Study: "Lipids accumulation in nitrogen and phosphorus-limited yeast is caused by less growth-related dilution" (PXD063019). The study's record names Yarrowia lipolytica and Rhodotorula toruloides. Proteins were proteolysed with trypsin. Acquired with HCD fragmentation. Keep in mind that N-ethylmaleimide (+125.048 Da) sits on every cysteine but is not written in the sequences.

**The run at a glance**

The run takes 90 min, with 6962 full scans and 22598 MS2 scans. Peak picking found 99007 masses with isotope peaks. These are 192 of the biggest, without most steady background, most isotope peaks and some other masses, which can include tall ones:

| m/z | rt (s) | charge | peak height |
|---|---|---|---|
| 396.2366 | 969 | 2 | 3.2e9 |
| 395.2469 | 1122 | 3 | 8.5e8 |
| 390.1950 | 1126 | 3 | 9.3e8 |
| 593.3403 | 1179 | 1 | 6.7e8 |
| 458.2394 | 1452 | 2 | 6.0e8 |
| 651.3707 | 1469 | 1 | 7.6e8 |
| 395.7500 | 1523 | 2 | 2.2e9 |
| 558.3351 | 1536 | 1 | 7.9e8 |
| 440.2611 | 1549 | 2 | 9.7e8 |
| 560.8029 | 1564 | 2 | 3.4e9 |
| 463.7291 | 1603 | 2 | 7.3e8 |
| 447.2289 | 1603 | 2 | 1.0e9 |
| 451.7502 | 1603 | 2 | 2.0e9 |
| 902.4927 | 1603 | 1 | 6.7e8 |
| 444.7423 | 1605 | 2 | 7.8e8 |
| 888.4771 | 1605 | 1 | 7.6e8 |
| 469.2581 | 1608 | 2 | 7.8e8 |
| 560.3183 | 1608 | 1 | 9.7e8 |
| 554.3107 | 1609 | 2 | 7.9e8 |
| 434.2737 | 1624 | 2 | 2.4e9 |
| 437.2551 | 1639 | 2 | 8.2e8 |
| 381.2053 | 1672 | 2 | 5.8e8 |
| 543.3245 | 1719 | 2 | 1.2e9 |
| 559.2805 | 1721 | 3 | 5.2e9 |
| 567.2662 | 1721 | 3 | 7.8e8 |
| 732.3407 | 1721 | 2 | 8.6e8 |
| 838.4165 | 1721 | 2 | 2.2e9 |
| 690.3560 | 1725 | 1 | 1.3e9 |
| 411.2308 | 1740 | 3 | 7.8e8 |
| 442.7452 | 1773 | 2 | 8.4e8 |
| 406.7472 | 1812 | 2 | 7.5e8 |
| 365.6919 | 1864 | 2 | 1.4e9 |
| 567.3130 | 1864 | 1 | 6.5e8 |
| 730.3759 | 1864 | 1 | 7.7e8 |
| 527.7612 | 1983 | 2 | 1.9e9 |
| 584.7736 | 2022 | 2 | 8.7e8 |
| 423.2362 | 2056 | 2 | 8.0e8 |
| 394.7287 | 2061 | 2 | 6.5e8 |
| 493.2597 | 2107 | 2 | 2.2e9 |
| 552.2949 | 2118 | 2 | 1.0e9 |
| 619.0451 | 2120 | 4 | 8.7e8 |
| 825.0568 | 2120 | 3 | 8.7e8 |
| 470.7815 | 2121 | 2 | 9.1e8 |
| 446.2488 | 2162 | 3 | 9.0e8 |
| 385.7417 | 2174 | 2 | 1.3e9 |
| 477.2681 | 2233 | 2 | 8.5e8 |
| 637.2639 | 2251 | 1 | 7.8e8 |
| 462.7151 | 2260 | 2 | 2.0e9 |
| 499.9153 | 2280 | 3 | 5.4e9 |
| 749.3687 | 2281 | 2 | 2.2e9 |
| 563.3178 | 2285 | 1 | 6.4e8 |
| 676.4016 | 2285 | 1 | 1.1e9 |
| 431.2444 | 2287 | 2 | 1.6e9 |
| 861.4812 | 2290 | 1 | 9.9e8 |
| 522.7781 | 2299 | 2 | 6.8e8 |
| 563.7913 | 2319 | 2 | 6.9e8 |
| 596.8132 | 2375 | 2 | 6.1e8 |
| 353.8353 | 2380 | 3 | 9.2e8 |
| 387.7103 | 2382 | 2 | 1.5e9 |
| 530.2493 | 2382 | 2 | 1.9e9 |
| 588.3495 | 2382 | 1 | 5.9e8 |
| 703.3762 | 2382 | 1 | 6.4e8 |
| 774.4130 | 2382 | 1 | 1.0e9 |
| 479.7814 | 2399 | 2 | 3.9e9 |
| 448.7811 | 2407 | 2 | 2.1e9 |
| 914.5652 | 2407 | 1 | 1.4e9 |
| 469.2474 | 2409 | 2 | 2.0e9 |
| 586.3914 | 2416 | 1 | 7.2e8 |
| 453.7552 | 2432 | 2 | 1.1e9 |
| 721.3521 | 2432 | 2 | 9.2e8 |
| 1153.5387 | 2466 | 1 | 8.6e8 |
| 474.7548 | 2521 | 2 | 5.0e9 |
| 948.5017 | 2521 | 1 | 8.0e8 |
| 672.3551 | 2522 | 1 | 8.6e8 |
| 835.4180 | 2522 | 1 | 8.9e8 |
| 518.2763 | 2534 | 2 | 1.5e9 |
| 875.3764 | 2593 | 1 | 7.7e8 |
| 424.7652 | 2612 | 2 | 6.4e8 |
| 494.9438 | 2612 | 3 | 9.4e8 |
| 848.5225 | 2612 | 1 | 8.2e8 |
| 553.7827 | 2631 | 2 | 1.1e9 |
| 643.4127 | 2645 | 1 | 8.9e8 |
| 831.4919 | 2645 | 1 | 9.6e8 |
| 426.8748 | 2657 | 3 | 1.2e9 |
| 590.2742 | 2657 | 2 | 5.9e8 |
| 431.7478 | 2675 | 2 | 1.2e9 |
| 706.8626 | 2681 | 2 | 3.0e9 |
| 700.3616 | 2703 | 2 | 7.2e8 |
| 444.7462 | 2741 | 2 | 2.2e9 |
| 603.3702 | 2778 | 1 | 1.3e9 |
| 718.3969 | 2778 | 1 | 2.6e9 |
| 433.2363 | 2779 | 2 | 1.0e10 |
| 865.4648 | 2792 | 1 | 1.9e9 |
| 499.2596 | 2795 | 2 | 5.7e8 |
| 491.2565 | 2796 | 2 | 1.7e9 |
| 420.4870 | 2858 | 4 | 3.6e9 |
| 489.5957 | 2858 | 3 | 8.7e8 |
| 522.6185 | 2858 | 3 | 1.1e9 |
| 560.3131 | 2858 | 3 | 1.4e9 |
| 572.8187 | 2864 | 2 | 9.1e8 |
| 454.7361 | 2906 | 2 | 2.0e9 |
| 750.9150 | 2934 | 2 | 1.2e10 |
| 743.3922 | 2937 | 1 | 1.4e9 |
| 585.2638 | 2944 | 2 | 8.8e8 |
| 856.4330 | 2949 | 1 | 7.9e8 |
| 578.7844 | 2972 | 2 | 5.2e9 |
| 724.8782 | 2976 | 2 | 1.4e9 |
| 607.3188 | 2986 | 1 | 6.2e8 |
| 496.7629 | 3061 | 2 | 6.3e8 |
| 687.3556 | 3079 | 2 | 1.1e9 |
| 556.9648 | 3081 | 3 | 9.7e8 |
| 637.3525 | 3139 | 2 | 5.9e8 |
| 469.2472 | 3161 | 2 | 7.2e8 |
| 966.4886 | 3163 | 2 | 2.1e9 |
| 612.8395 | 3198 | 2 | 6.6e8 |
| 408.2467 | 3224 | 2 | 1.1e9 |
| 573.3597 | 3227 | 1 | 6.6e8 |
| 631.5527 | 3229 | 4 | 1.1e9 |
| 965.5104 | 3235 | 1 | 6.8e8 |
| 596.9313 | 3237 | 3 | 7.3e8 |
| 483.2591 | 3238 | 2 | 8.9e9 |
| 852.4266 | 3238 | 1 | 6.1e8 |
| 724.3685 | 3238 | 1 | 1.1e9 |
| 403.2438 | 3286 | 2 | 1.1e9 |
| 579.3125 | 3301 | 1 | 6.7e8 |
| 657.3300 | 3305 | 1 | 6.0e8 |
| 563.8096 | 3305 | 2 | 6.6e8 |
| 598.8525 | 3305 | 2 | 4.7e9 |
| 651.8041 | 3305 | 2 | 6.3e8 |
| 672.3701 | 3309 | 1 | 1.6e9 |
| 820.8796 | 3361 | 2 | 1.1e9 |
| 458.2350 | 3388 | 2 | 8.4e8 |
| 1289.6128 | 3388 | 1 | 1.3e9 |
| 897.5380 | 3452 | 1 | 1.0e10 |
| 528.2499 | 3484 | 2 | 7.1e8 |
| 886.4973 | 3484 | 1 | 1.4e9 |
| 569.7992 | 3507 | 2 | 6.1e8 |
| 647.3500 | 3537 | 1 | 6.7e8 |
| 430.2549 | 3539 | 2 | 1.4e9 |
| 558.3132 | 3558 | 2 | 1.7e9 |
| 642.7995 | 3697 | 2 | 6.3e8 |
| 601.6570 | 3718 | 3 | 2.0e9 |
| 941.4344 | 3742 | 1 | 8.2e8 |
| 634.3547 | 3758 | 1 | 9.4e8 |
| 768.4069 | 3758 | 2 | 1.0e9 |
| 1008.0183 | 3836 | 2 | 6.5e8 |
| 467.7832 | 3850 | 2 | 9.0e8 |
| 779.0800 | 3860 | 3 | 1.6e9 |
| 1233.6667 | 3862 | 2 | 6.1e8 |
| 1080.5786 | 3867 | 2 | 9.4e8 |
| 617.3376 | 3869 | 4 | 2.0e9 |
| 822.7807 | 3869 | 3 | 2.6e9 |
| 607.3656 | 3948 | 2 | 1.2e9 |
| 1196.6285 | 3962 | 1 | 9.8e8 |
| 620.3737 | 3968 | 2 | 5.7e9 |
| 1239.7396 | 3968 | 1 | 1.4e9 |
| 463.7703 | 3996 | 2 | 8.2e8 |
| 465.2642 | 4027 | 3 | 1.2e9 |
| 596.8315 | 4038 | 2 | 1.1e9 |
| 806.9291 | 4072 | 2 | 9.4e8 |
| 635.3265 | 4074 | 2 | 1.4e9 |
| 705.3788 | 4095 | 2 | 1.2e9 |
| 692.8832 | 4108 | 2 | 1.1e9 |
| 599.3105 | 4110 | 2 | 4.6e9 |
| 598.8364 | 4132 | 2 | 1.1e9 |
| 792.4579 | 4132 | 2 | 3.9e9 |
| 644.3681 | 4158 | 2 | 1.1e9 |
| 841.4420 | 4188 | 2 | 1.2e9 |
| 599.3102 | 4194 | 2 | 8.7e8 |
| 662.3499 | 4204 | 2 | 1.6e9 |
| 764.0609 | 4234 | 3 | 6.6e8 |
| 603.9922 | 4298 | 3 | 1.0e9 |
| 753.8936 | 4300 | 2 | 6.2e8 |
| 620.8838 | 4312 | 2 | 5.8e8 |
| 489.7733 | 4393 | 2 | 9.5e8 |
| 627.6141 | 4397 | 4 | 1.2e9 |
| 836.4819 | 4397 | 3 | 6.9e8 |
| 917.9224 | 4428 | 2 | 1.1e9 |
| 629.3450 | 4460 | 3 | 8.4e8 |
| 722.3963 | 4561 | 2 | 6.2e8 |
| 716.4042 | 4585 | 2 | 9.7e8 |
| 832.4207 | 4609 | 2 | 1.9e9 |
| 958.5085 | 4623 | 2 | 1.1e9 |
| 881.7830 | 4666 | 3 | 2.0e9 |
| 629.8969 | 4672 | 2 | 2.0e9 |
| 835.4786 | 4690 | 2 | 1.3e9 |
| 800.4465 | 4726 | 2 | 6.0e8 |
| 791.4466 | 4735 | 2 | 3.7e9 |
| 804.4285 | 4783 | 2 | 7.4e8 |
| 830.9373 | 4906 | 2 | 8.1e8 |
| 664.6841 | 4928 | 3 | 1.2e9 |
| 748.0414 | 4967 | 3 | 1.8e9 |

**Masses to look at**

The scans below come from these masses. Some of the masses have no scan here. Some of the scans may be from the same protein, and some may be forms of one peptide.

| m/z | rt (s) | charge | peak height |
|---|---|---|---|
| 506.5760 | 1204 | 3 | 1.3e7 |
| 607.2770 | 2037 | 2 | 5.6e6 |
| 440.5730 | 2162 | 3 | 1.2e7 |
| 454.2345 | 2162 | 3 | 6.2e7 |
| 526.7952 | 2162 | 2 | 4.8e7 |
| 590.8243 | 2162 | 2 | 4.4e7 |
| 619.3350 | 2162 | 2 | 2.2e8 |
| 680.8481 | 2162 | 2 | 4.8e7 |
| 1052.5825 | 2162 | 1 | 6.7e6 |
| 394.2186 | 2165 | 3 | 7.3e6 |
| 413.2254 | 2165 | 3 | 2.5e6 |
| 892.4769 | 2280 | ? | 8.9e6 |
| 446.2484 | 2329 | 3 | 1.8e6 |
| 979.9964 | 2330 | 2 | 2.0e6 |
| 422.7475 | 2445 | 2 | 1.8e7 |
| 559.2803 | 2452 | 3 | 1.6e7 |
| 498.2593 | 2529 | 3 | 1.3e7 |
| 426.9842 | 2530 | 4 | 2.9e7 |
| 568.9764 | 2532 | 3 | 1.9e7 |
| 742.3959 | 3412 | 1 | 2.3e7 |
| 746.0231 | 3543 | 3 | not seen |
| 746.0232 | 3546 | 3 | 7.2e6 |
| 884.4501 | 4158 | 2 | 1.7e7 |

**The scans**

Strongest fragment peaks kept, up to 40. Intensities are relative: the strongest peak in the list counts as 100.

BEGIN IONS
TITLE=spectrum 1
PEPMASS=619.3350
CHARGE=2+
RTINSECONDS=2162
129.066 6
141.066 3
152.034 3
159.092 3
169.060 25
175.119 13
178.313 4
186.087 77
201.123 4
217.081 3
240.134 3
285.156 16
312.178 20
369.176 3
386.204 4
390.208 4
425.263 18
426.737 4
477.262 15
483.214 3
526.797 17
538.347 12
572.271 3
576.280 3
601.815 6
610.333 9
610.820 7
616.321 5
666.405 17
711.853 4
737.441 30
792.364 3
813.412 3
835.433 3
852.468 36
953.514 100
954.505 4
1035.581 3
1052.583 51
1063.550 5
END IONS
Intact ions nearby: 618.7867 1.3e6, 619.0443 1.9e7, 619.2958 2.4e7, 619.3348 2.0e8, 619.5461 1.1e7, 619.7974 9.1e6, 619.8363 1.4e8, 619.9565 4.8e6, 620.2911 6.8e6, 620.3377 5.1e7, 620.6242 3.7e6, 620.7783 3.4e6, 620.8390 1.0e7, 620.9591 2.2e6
Proposed sequence: GQVTDAQIIHR (firm, 99%)
Source protein: FGENESH: predicted gene_12.179 protein (FGENESH: predicted gene_12.179, A0A0K3CMF4)
Matched peaks:
- 175.12: y1
- 312.18: y2
- 425.26: y3
- 538.35: y4
- 666.41: y5
- 737.44: y6
- 852.47: y7
- 426.74: y7++
- 953.51: y8
- 477.26: y8++
- 1052.58: y9
- 526.80: y9++
- 186.09: b2
- 285.16: b3
- 386.20: b4
- 572.27: b6
- 813.41: b8
- 1063.55: b10
- 835.43: y7-NH3
- 169.06: b2-NH3
- 369.18: b4-NH3
- 483.21: b5-H2O
- 610.33: precursor-H2O++
- 610.82: precursor-NH3++
- 201.12: internal VT
- 217.08: internal TD

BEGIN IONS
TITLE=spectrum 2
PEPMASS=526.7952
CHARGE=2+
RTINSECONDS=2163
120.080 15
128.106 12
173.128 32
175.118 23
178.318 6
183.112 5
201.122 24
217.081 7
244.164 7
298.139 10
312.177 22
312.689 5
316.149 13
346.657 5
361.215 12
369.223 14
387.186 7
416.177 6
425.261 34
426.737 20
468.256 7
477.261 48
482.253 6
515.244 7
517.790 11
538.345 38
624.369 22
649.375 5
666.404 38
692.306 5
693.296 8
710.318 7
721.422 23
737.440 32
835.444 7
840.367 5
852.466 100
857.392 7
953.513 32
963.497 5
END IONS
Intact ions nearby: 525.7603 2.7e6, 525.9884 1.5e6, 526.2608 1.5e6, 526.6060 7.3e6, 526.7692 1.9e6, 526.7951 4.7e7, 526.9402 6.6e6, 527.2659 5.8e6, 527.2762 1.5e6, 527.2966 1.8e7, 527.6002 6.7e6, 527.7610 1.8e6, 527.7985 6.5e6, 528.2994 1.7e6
Compared with scan 1, this peptide measures about 185.08 Da lighter. The two peak together, so the shorter may have broken off the longer in the ion source. The peaks in common include scan 1's y3, y4, y5, y6, y7, y7++, y8 and y8++. Moved by the same mass: that scan's b4 to 201.12 (b2 here), b6 to 387.19 (b4 here).
Proposed sequence: VTDAQIIHR (firm, 99%)
Source protein: FGENESH: predicted gene_12.179 protein (FGENESH: predicted gene_12.179, A0A0K3CMF4)
Matched peaks:
- 175.12: y1
- 312.18: y2
- 425.26: y3
- 538.35: y4
- 666.40: y5
- 737.44: y6
- 369.22: y6++
- 852.47: y7
- 426.74: y7++
- 953.51: y8
- 477.26: y8++
- 201.12: b2
- 316.15: b3
- 387.19: b4
- 515.24: b5
- 649.38: y5-NH3
- 835.44: y7-NH3
- 468.26: y8-H2O++
- 183.11: b2-H2O
- 298.14: b3-H2O
- 173.13: a2
- 517.79: precursor-H2O++
- 217.08: internal TD
- 416.18: internal TDAQ

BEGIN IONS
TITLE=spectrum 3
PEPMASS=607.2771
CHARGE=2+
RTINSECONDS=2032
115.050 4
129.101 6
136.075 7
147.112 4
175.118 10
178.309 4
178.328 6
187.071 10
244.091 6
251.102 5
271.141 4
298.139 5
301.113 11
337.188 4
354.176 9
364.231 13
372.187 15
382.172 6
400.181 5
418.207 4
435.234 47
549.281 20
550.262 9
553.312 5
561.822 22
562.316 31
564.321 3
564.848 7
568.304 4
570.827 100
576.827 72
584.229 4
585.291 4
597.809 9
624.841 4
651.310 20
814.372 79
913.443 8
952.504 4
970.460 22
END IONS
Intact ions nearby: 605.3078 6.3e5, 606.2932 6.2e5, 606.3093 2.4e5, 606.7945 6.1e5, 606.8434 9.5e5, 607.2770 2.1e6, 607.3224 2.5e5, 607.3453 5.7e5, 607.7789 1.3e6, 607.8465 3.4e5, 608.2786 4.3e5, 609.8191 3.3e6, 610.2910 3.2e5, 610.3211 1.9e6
Proposed sequence: GGEGVYTDPYR (firm, 99%)
Source protein: Glucosidase 2 subunit beta (FGENESH: predicted gene_12.93, A0A0K3CMZ7)
Matched peaks:
- 175.12: y1
- 435.23: y3
- 550.26: y4
- 651.31: y5
- 814.37: y6
- 913.44: y7
- 970.46: y8
- 115.05: b2
- 244.09: b3
- 301.11: b4
- 400.18: b5
- 418.21: y3-NH3
- 382.17: b5-H2O
- 372.19: a5
- 136.08: Imm-Y

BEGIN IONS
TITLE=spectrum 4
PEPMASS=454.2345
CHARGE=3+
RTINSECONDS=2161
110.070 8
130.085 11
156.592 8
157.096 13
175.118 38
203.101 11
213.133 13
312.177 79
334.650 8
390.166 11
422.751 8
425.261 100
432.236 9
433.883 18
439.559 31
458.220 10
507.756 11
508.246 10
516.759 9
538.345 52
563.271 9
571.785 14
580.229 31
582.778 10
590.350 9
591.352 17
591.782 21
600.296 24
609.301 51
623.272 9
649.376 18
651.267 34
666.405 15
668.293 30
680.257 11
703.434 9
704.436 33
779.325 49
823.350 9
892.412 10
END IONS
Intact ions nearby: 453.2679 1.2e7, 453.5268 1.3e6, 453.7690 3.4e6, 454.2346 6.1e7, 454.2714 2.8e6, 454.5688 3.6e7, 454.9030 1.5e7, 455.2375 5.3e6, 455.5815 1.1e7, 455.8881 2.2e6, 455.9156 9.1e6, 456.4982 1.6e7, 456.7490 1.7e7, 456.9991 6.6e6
Relative to scan 1, the neutral mass is about 123.03 Da heavier. The two peak together, so the shorter may have broken off the longer in the ion source. Shared peaks include that scan's y1, y2, y3, y4 and y5.
Proposed sequence: VGQVTDAQIIHR, carrying an aluminium ion in place of three protons (+23.958 Da) at an undetermined site (good, 90%)
Source protein: FGENESH: predicted gene_12.179 protein (FGENESH: predicted gene_12.179, A0A0K3CMF4)
Matched peaks:
- 175.12: y1
- 312.18: y2
- 156.59: y2++
- 425.26: y3
- 213.13: y3++
- 538.35: y4
- 666.41: y5
- 157.10: b2
- 823.35: b8
- 649.38: y5-NH3
- 110.07: Imm-H

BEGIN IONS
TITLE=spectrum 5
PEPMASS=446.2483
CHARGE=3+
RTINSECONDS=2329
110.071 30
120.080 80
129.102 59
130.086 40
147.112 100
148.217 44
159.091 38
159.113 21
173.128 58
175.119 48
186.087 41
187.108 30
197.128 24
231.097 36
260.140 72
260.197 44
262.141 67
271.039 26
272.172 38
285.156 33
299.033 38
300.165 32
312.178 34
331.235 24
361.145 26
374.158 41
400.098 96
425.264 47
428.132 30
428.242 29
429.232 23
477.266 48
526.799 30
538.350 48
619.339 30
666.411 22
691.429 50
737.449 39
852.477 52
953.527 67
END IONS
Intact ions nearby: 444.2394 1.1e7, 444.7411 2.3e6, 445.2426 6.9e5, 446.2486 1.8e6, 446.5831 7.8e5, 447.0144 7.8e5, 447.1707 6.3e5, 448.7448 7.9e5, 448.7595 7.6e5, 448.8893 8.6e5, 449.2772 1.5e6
Relative to scan 4, this peptide measures about 23.96 Da lighter. Recurring here: scan 4's y1, y2, y3, y4 and y5.
Proposed sequence: VGQVTDAQIIHR (firm, 99%)
Source protein: FGENESH: predicted gene_12.179 protein (FGENESH: predicted gene_12.179, A0A0K3CMF4)
Matched peaks:
- 175.12: y1
- 312.18: y2
- 425.26: y3
- 538.35: y4
- 666.41: y5
- 737.45: y6
- 852.48: y7
- 953.53: y8
- 477.27: y8++
- 526.80: y9++
- 619.34: y11++
- 285.16: b3
- 129.10: a2
- 110.07: Imm-H

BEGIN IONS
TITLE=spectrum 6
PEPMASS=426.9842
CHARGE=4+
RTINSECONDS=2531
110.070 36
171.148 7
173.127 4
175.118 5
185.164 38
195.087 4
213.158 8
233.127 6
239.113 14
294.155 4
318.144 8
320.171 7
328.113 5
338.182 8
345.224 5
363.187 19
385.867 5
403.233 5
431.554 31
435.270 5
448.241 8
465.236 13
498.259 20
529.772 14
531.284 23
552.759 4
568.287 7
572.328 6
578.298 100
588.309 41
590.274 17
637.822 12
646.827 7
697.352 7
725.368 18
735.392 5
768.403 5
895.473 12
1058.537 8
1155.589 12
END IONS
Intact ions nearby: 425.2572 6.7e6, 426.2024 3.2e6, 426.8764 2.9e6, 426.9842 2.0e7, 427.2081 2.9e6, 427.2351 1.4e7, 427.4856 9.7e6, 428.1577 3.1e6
Proposed sequence: LVVTHPYGLHGGELGR (firm, 99%)
Source protein: Condensin complex subunit 1 (FGENESH: predicted gene_18.102, A0A0K3CST1)
Matched peaks:
- 175.12: y1
- 345.22: y3
- 531.28: y5
- 588.31: y6
- 725.37: y7
- 363.19: y7++
- 895.47: y9
- 448.24: y9++
- 1058.54: y10
- 529.77: y10++
- 1155.59: y11
- 578.30: y11++
- 385.87: y11+++
- 646.83: y12++
- 431.55: y12+++
- 697.35: y13++
- 465.24: y13+++
- 498.26: y14+++
- 213.16: b2
- 637.82: y12-H2O++
- 185.16: a2
- 195.09: internal HG
- 239.11: internal TH
- 318.14: internal PYG
- 320.17: internal VTH-H2O
- 338.18: internal VTH
- 568.29: internal PYGLH
- 110.07: Imm-H

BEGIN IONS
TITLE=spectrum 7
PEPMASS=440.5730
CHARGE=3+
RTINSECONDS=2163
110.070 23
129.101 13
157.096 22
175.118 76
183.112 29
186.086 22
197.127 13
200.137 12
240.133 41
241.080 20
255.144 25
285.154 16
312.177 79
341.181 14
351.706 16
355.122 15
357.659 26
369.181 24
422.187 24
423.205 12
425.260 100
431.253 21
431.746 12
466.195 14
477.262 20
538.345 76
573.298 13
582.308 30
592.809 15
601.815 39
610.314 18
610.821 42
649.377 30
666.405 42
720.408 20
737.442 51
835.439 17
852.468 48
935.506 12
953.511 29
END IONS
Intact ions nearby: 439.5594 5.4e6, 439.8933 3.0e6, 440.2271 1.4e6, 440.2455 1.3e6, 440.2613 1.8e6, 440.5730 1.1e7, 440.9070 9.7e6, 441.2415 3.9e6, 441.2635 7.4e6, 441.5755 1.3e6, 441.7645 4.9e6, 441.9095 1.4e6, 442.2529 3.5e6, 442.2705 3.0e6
Compared with scan 5, this peptide measures about 17.03 Da lighter. The peaks in common include scan 5's y2, y3, y4, y5, y6, y7, y8 and y8++. Shifted by that mass, divided by the ion's charge: scan 5's y11++ to 610.82.
Proposed sequence: VGQ[Ammonia-loss]VTDAQIIHR (tentative, 55%)
Source protein: FGENESH: predicted gene_12.179 protein (FGENESH: predicted gene_12.179, A0A0K3CMF4), if the peptide is right
Matched peaks:
- 175.12: y1
- 312.18: y2
- 425.26: y3
- 538.35: y4
- 666.41: y5
- 737.44: y6
- 852.47: y7
- 953.51: y8
- 477.26: y8++
- 582.31: y10++
- 610.82: y11++
- 157.10: b2
- 573.30: b11++
- 649.38: y5-NH3
- 720.41: y6-NH3
- 835.44: y7-NH3
- 935.51: y8-H2O
- 601.82: y11-H2O++
- 129.10: a2
- 240.13: a3
- 110.07: Imm-H

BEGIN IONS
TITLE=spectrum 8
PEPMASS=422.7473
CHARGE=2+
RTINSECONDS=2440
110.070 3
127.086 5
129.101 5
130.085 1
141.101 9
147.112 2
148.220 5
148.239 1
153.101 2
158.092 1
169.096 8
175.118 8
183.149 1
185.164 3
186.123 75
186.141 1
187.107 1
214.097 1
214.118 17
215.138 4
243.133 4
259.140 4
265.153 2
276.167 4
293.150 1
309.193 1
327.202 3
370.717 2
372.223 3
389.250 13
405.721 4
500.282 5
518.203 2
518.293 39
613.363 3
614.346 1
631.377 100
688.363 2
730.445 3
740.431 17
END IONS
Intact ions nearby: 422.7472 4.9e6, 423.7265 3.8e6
Proposed sequence: NVIELTR (firm, 99%)
Source protein: Condensin complex subunit 1 (FGENESH: predicted gene_18.102, A0A0K3CST1)
Matched peaks:
- 175.12: y1
- 276.17: y2
- 389.25: y3
- 518.29: y4
- 631.38: y5
- 730.45: y6
- 214.12: b2
- 327.20: b3
- 158.09: y1-NH3
- 259.14: y2-NH3
- 372.22: y3-NH3
- 500.28: y4-H2O
- 613.36: y5-H2O
- 614.35: y5-NH3
- 309.19: b3-H2O
- 186.12: a2
- 215.14: internal LT
- 243.13: internal IE

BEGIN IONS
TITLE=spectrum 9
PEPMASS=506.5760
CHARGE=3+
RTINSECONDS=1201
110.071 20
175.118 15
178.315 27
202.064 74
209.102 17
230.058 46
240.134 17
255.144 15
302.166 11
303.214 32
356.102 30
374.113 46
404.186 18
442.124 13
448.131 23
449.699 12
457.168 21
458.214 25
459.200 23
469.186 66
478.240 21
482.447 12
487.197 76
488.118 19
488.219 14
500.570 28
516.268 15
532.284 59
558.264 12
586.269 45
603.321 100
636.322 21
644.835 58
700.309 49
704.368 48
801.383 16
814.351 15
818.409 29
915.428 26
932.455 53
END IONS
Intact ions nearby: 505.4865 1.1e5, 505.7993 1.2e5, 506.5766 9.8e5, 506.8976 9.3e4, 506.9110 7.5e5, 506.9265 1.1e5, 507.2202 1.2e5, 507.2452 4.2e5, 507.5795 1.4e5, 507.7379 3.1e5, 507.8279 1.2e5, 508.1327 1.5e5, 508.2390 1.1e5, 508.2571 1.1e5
Proposed sequence: not identified

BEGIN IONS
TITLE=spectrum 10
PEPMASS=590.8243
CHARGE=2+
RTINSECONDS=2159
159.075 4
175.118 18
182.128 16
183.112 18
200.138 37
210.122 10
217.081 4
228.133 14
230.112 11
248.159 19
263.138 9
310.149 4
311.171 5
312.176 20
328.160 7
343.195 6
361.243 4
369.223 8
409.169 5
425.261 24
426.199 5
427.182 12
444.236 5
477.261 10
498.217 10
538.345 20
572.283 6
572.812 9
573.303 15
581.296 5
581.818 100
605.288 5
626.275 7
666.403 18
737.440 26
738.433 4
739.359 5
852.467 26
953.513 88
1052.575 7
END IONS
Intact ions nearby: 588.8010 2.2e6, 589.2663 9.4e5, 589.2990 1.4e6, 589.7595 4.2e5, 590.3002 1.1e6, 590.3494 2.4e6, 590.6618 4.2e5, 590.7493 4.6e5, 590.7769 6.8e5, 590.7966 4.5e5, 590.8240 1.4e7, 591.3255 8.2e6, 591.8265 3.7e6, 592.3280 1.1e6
Against scan 1, this peptide measures about 57.02 Da lighter. The two peak together, so the shorter may have broken off the longer in the ion source. Recurring here: scan 1's y3, y4, y5, y6, y7, y8, y8++ and y9. Shifted by that mass: scan 1's b3 to 228.13 (b2 here).
Proposed sequence: QVTDAQIIHR (firm, 99%)
Source protein: FGENESH: predicted gene_12.179 protein (FGENESH: predicted gene_12.179, A0A0K3CMF4)
Matched peaks:
- 175.12: y1
- 312.18: y2
- 425.26: y3
- 538.35: y4
- 666.40: y5
- 737.44: y6
- 369.22: y6++
- 852.47: y7
- 953.51: y8
- 477.26: y8++
- 1052.58: y9
- 228.13: b2
- 210.12: b2-H2O
- 311.17: b3-H2O
- 426.20: b4-H2O
- 427.18: b4-NH3
- 498.22: b5-NH3
- 626.28: b6-NH3
- 739.36: b7-NH3
- 200.14: a2
- 581.82: precursor-H2O++
- 217.08: internal TD

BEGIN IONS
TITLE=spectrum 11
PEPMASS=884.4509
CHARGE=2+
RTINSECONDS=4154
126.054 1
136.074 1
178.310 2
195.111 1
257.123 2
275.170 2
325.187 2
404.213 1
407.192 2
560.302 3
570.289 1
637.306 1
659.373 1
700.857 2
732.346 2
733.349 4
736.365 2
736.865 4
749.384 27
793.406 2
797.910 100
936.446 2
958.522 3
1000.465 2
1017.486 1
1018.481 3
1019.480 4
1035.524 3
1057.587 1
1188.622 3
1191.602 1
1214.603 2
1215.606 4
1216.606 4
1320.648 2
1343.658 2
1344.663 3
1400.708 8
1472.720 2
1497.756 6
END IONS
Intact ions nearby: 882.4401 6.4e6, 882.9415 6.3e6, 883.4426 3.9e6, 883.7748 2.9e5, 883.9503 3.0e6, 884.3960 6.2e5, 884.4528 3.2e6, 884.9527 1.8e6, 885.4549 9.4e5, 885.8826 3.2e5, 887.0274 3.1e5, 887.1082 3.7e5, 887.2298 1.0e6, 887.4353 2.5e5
Proposed sequence: TAPPPDMVAEVVGVEQK at M+1 (firm, 99%)
Source protein: Nucleoporin protein Ndc1-Nup (AAT19DRAFT_15277, A0A2T0A6T4)
Matched peaks:
- 275.17: y2
- 404.21: y3
- 560.30: y5
- 659.37: y6
- 958.52: y9
- 1057.59: y10
- 1188.62: y11
- 1400.71: y13
- 700.86: y13++
- 1497.76: y14
- 749.38: y14++
- 797.91: y15++
- 195.11: internal PP
- 407.19: internal PPPD

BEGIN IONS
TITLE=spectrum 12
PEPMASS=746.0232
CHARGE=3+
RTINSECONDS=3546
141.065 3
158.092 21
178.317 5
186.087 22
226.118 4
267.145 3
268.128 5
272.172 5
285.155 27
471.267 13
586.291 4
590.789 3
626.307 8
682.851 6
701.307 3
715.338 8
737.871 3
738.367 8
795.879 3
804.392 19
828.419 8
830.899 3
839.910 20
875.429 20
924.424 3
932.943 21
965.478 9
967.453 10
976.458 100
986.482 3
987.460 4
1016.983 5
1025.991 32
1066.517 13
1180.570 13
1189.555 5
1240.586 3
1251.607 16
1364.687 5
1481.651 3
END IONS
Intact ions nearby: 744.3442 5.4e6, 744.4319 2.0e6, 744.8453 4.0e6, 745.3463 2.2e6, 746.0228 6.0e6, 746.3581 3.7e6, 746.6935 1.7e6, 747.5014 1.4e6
Proposed sequence: NAVSDAADQLANTHLEDGAAPR (firm, 99%)
Source protein: FGENESH: predicted gene_12.179 protein (FGENESH: predicted gene_12.179, A0A0K3CMF4)
Matched peaks:
- 272.17: y2
- 471.27: y5
- 586.29: y6
- 715.34: y7
- 828.42: y8
- 965.48: y9
- 1066.52: y10
- 1180.57: y11
- 590.79: y11++
- 1251.61: y12
- 626.31: y12++
- 1364.69: y13
- 682.85: y13++
- 804.39: y15++
- 839.91: y16++
- 875.43: y17++
- 932.94: y18++
- 976.46: y19++
- 1025.99: y20++
- 186.09: b2
- 285.16: b3
- 737.87: y14-H2O++
- 738.37: y14-NH3++
- 795.88: y15-NH3++
- 830.90: y16-H2O++
- 924.42: y18-NH3++
- 1016.98: y20-H2O++
- 267.15: b3-H2O
- 268.13: b3-NH3
- 967.45: b10-H2O
- 158.09: a2

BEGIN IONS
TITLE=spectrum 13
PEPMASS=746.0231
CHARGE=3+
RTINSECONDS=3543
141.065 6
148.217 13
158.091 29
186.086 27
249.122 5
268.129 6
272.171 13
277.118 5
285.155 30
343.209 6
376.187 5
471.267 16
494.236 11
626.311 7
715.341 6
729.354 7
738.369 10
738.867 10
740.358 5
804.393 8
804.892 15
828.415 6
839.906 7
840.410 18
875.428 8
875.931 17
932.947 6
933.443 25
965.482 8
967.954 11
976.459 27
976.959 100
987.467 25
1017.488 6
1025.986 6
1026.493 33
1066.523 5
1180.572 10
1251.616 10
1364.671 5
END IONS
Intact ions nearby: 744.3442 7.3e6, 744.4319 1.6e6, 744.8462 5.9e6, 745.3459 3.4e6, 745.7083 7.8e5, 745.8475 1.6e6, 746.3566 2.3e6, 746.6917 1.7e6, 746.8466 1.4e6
Same precursor as scan 12 and at about the same time. Recurring here: that scan's y12++, y13, y15++, y16++, y17++, y18++, y19++ and y20++.
Proposed sequence: NAVSDAADQLANTHLEDGAAPR (firm, 99%)
Source protein: FGENESH: predicted gene_12.179 protein (FGENESH: predicted gene_12.179, A0A0K3CMF4)
Matched peaks:
- 272.17: y2
- 343.21: y3
- 471.27: y5
- 715.34: y7
- 828.42: y8
- 965.48: y9
- 1066.52: y10
- 1180.57: y11
- 1251.62: y12
- 626.31: y12++
- 1364.67: y13
- 804.39: y15++
- 839.91: y16++
- 875.43: y17++
- 932.95: y18++
- 976.46: y19++
- 1025.99: y20++
- 186.09: b2
- 285.16: b3
- 738.37: y14-NH3++
- 967.95: y19-NH3++
- 1017.49: y20-NH3++
- 268.13: b3-NH3
- 158.09: a2
- 740.36: precursor-NH3+++
- 738.87: y14-NH3++ M+1

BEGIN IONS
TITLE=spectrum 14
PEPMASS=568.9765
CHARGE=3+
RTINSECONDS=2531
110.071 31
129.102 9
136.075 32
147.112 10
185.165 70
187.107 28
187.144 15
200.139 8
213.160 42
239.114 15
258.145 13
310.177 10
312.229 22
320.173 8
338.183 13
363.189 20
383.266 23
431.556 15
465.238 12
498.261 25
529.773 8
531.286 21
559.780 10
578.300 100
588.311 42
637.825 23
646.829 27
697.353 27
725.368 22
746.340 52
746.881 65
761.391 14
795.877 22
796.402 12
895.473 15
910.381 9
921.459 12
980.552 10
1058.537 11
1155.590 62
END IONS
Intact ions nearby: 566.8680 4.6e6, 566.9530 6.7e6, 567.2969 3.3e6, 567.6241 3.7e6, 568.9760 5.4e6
Same neutral mass as scan 6, at another charge and at about the same time. The peaks in common include that scan's y10, y10++, y11, y11++, y12++, y13++, y13+++ and y14+++.
Proposed sequence: LVVTHPYGLHGGELGR (firm, 99%)
Source protein: Condensin complex subunit 1 (FGENESH: predicted gene_18.102, A0A0K3CST1)
Matched peaks:
- 531.29: y5
- 588.31: y6
- 725.37: y7
- 363.19: y7++
- 895.47: y9
- 1058.54: y10
- 529.77: y10++
- 1155.59: y11
- 578.30: y11++
- 646.83: y12++
- 697.35: y13++
- 465.24: y13+++
- 746.88: y14++
- 498.26: y14+++
- 213.16: b2
- 312.23: b3
- 980.55: b9
- 637.83: y12-H2O++
- 185.17: a2
- 239.11: internal TH
- 320.17: internal VTH-H2O
- 338.18: internal VTH
- 110.07: Imm-H
- 136.08: Imm-Y

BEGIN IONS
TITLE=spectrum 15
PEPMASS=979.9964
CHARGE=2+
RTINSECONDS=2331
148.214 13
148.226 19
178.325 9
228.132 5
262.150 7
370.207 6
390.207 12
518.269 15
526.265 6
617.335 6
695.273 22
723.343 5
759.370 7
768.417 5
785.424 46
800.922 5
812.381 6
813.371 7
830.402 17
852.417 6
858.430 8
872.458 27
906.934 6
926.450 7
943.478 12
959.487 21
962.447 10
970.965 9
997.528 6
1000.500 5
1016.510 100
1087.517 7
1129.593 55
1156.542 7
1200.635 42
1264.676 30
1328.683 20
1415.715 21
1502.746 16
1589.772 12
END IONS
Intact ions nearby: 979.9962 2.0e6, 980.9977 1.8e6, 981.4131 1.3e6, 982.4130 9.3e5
Proposed sequence: AAINSSSQALGSSPAVQGASR (firm, 99%)
Source protein: Nucleoporin protein Ndc1-Nup (AAT19DRAFT_15277, A0A2T0A6T4)
Matched peaks:
- 262.15: y2
- 390.21: y4
- 518.27: y5
- 617.34: y6
- 785.42: y8
- 872.46: y9
- 959.49: y10
- 1016.51: y11
- 1129.59: y12
- 1200.64: y13
- 1328.68: y14
- 1415.72: y15
- 1502.75: y16
- 1589.77: y17
- 852.42: y18++
- 370.21: b4
- 759.37: b8
- 830.40: b9
- 943.48: b10
- 1000.50: b11
- 1087.52: b12
- 526.27: b6-H2O
- 812.38: b9-H2O
- 813.37: b9-NH3
- 926.45: b10-NH3
- 1156.54: b13-H2O
- 228.13: internal IN

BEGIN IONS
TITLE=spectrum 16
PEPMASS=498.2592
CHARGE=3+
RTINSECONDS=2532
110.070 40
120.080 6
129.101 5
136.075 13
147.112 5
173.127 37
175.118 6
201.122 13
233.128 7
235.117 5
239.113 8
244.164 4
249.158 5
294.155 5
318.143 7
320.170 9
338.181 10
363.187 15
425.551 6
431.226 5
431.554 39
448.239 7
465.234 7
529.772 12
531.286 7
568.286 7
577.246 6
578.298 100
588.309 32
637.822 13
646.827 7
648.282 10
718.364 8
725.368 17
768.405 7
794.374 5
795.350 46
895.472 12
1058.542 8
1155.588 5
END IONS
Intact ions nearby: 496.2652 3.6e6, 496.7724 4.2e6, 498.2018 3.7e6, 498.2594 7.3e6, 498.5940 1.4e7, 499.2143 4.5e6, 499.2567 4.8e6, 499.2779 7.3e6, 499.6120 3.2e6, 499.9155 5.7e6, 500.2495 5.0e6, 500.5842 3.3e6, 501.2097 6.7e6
Relative to scan 14, this peptide measures about 212.15 Da lighter. Recurring here: that scan's y7++, y9, y10, y10++, y11, y11++, y12++ and y13+++. Shifted by that mass: scan 14's b9 to 768.41 (b7 here).
Proposed sequence: VTHPYGLHGGELGR (firm, 99%)
Source protein: Condensin complex subunit 1 (FGENESH: predicted gene_18.102, A0A0K3CST1)
Matched peaks:
- 175.12: y1
- 531.29: y5
- 588.31: y6
- 725.37: y7
- 363.19: y7++
- 895.47: y9
- 448.24: y9++
- 1058.54: y10
- 529.77: y10++
- 1155.59: y11
- 578.30: y11++
- 646.83: y12++
- 431.55: y12+++
- 465.23: y13+++
- 201.12: b2
- 338.18: b3
- 768.41: b7
- 637.82: y12-H2O++
- 320.17: b3-H2O
- 173.13: a2
- 235.12: internal HP
- 239.11: internal TH
- 318.14: internal PYG
- 431.23: internal PYGL
- 568.29: internal PYGLH
- 110.07: Imm-H
- 136.08: Imm-Y

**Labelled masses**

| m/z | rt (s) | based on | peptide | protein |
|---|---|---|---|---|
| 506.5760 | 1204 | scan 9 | not assigned | - |
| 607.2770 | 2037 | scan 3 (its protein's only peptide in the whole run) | GGEGVYTDPYR | Glucosidase 2 subunit beta (A0A0K3CMZ7) (rests on one peptide) |
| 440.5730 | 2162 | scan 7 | VGQ[Ammonia-loss]VTDAQIIHR (uncertain) | FGENESH: predicted gene_12.179 protein (A0A0K3CMF4), if the peptide is right |
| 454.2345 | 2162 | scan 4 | VGQVTDAQIIHR plus an aluminium ion in place of three protons (+23.958 Da), site not determined | FGENESH: predicted gene_12.179 protein (A0A0K3CMF4) |
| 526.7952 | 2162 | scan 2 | VTDAQIIHR | FGENESH: predicted gene_12.179 protein (A0A0K3CMF4) |
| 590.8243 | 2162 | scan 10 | QVTDAQIIHR | FGENESH: predicted gene_12.179 protein (A0A0K3CMF4) |
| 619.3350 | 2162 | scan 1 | GQVTDAQIIHR | FGENESH: predicted gene_12.179 protein (A0A0K3CMF4) |
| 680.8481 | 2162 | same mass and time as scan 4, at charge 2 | VGQVTDAQIIHR with an aluminium ion in place of three protons (+23.958 Da); the site is not settled | FGENESH: predicted gene_12.179 protein (A0A0K3CMF4) |
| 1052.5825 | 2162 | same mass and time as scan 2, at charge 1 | VTDAQIIHR | FGENESH: predicted gene_12.179 protein (A0A0K3CMF4) |
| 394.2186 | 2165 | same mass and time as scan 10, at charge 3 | QVTDAQIIHR | FGENESH: predicted gene_12.179 protein (A0A0K3CMF4) |
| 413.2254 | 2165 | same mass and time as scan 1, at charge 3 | GQVTDAQIIHR | FGENESH: predicted gene_12.179 protein (A0A0K3CMF4) |
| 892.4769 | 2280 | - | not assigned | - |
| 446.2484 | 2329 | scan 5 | VGQVTDAQIIHR | FGENESH: predicted gene_12.179 protein (A0A0K3CMF4) |
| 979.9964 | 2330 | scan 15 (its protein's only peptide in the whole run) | AAINSSSQALGSSPAVQGASR | Nucleoporin protein Ndc1-Nup (A0A2T0A6T4) (rests on one peptide) |
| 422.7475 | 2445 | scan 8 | NVIELTR | Condensin complex subunit 1 (A0A0K3CST1) |
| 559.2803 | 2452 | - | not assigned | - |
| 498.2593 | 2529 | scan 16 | VTHPYGLHGGELGR | Condensin complex subunit 1 (A0A0K3CST1) |
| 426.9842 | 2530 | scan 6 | LVVTHPYGLHGGELGR | Condensin complex subunit 1 (A0A0K3CST1) |
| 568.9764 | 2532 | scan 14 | LVVTHPYGLHGGELGR | Condensin complex subunit 1 (A0A0K3CST1) |
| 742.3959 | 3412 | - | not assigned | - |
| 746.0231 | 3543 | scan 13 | NAVSDAADQLANTHLEDGAAPR | FGENESH: predicted gene_12.179 protein (A0A0K3CMF4) |
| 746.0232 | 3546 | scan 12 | NAVSDAADQLANTHLEDGAAPR | FGENESH: predicted gene_12.179 protein (A0A0K3CMF4) |
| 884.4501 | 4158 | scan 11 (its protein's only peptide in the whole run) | TAPPPDMVAEVVGVEQK at M+1 | Nucleoporin protein Ndc1-Nup (A0A2T0A6T4) (rests on one peptide) |

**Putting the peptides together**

- Scans 1, 2, 4, 5, 10, 12 and 13: 5 peptides of FGENESH: predicted gene_12.179 protein (FGENESH: predicted gene_12.179, A0A0K3CMF4). These scans cover residues 59-70 and 187-208 of its 390 residues. Scan 7 may belong here too.
- Scans 6, 8, 14 and 16: 3 peptides of Condensin complex subunit 1 (FGENESH: predicted gene_18.102, A0A0K3CST1). These scans cover residues 490-505 and 748-754 of its 1400 residues.
- Scans 11 and 15: 2 peptides of Nucleoporin protein Ndc1-Nup (AAT19DRAFT_15277, A0A2T0A6T4). These scans cover residues 443-463 and 519-535 of its 684 residues.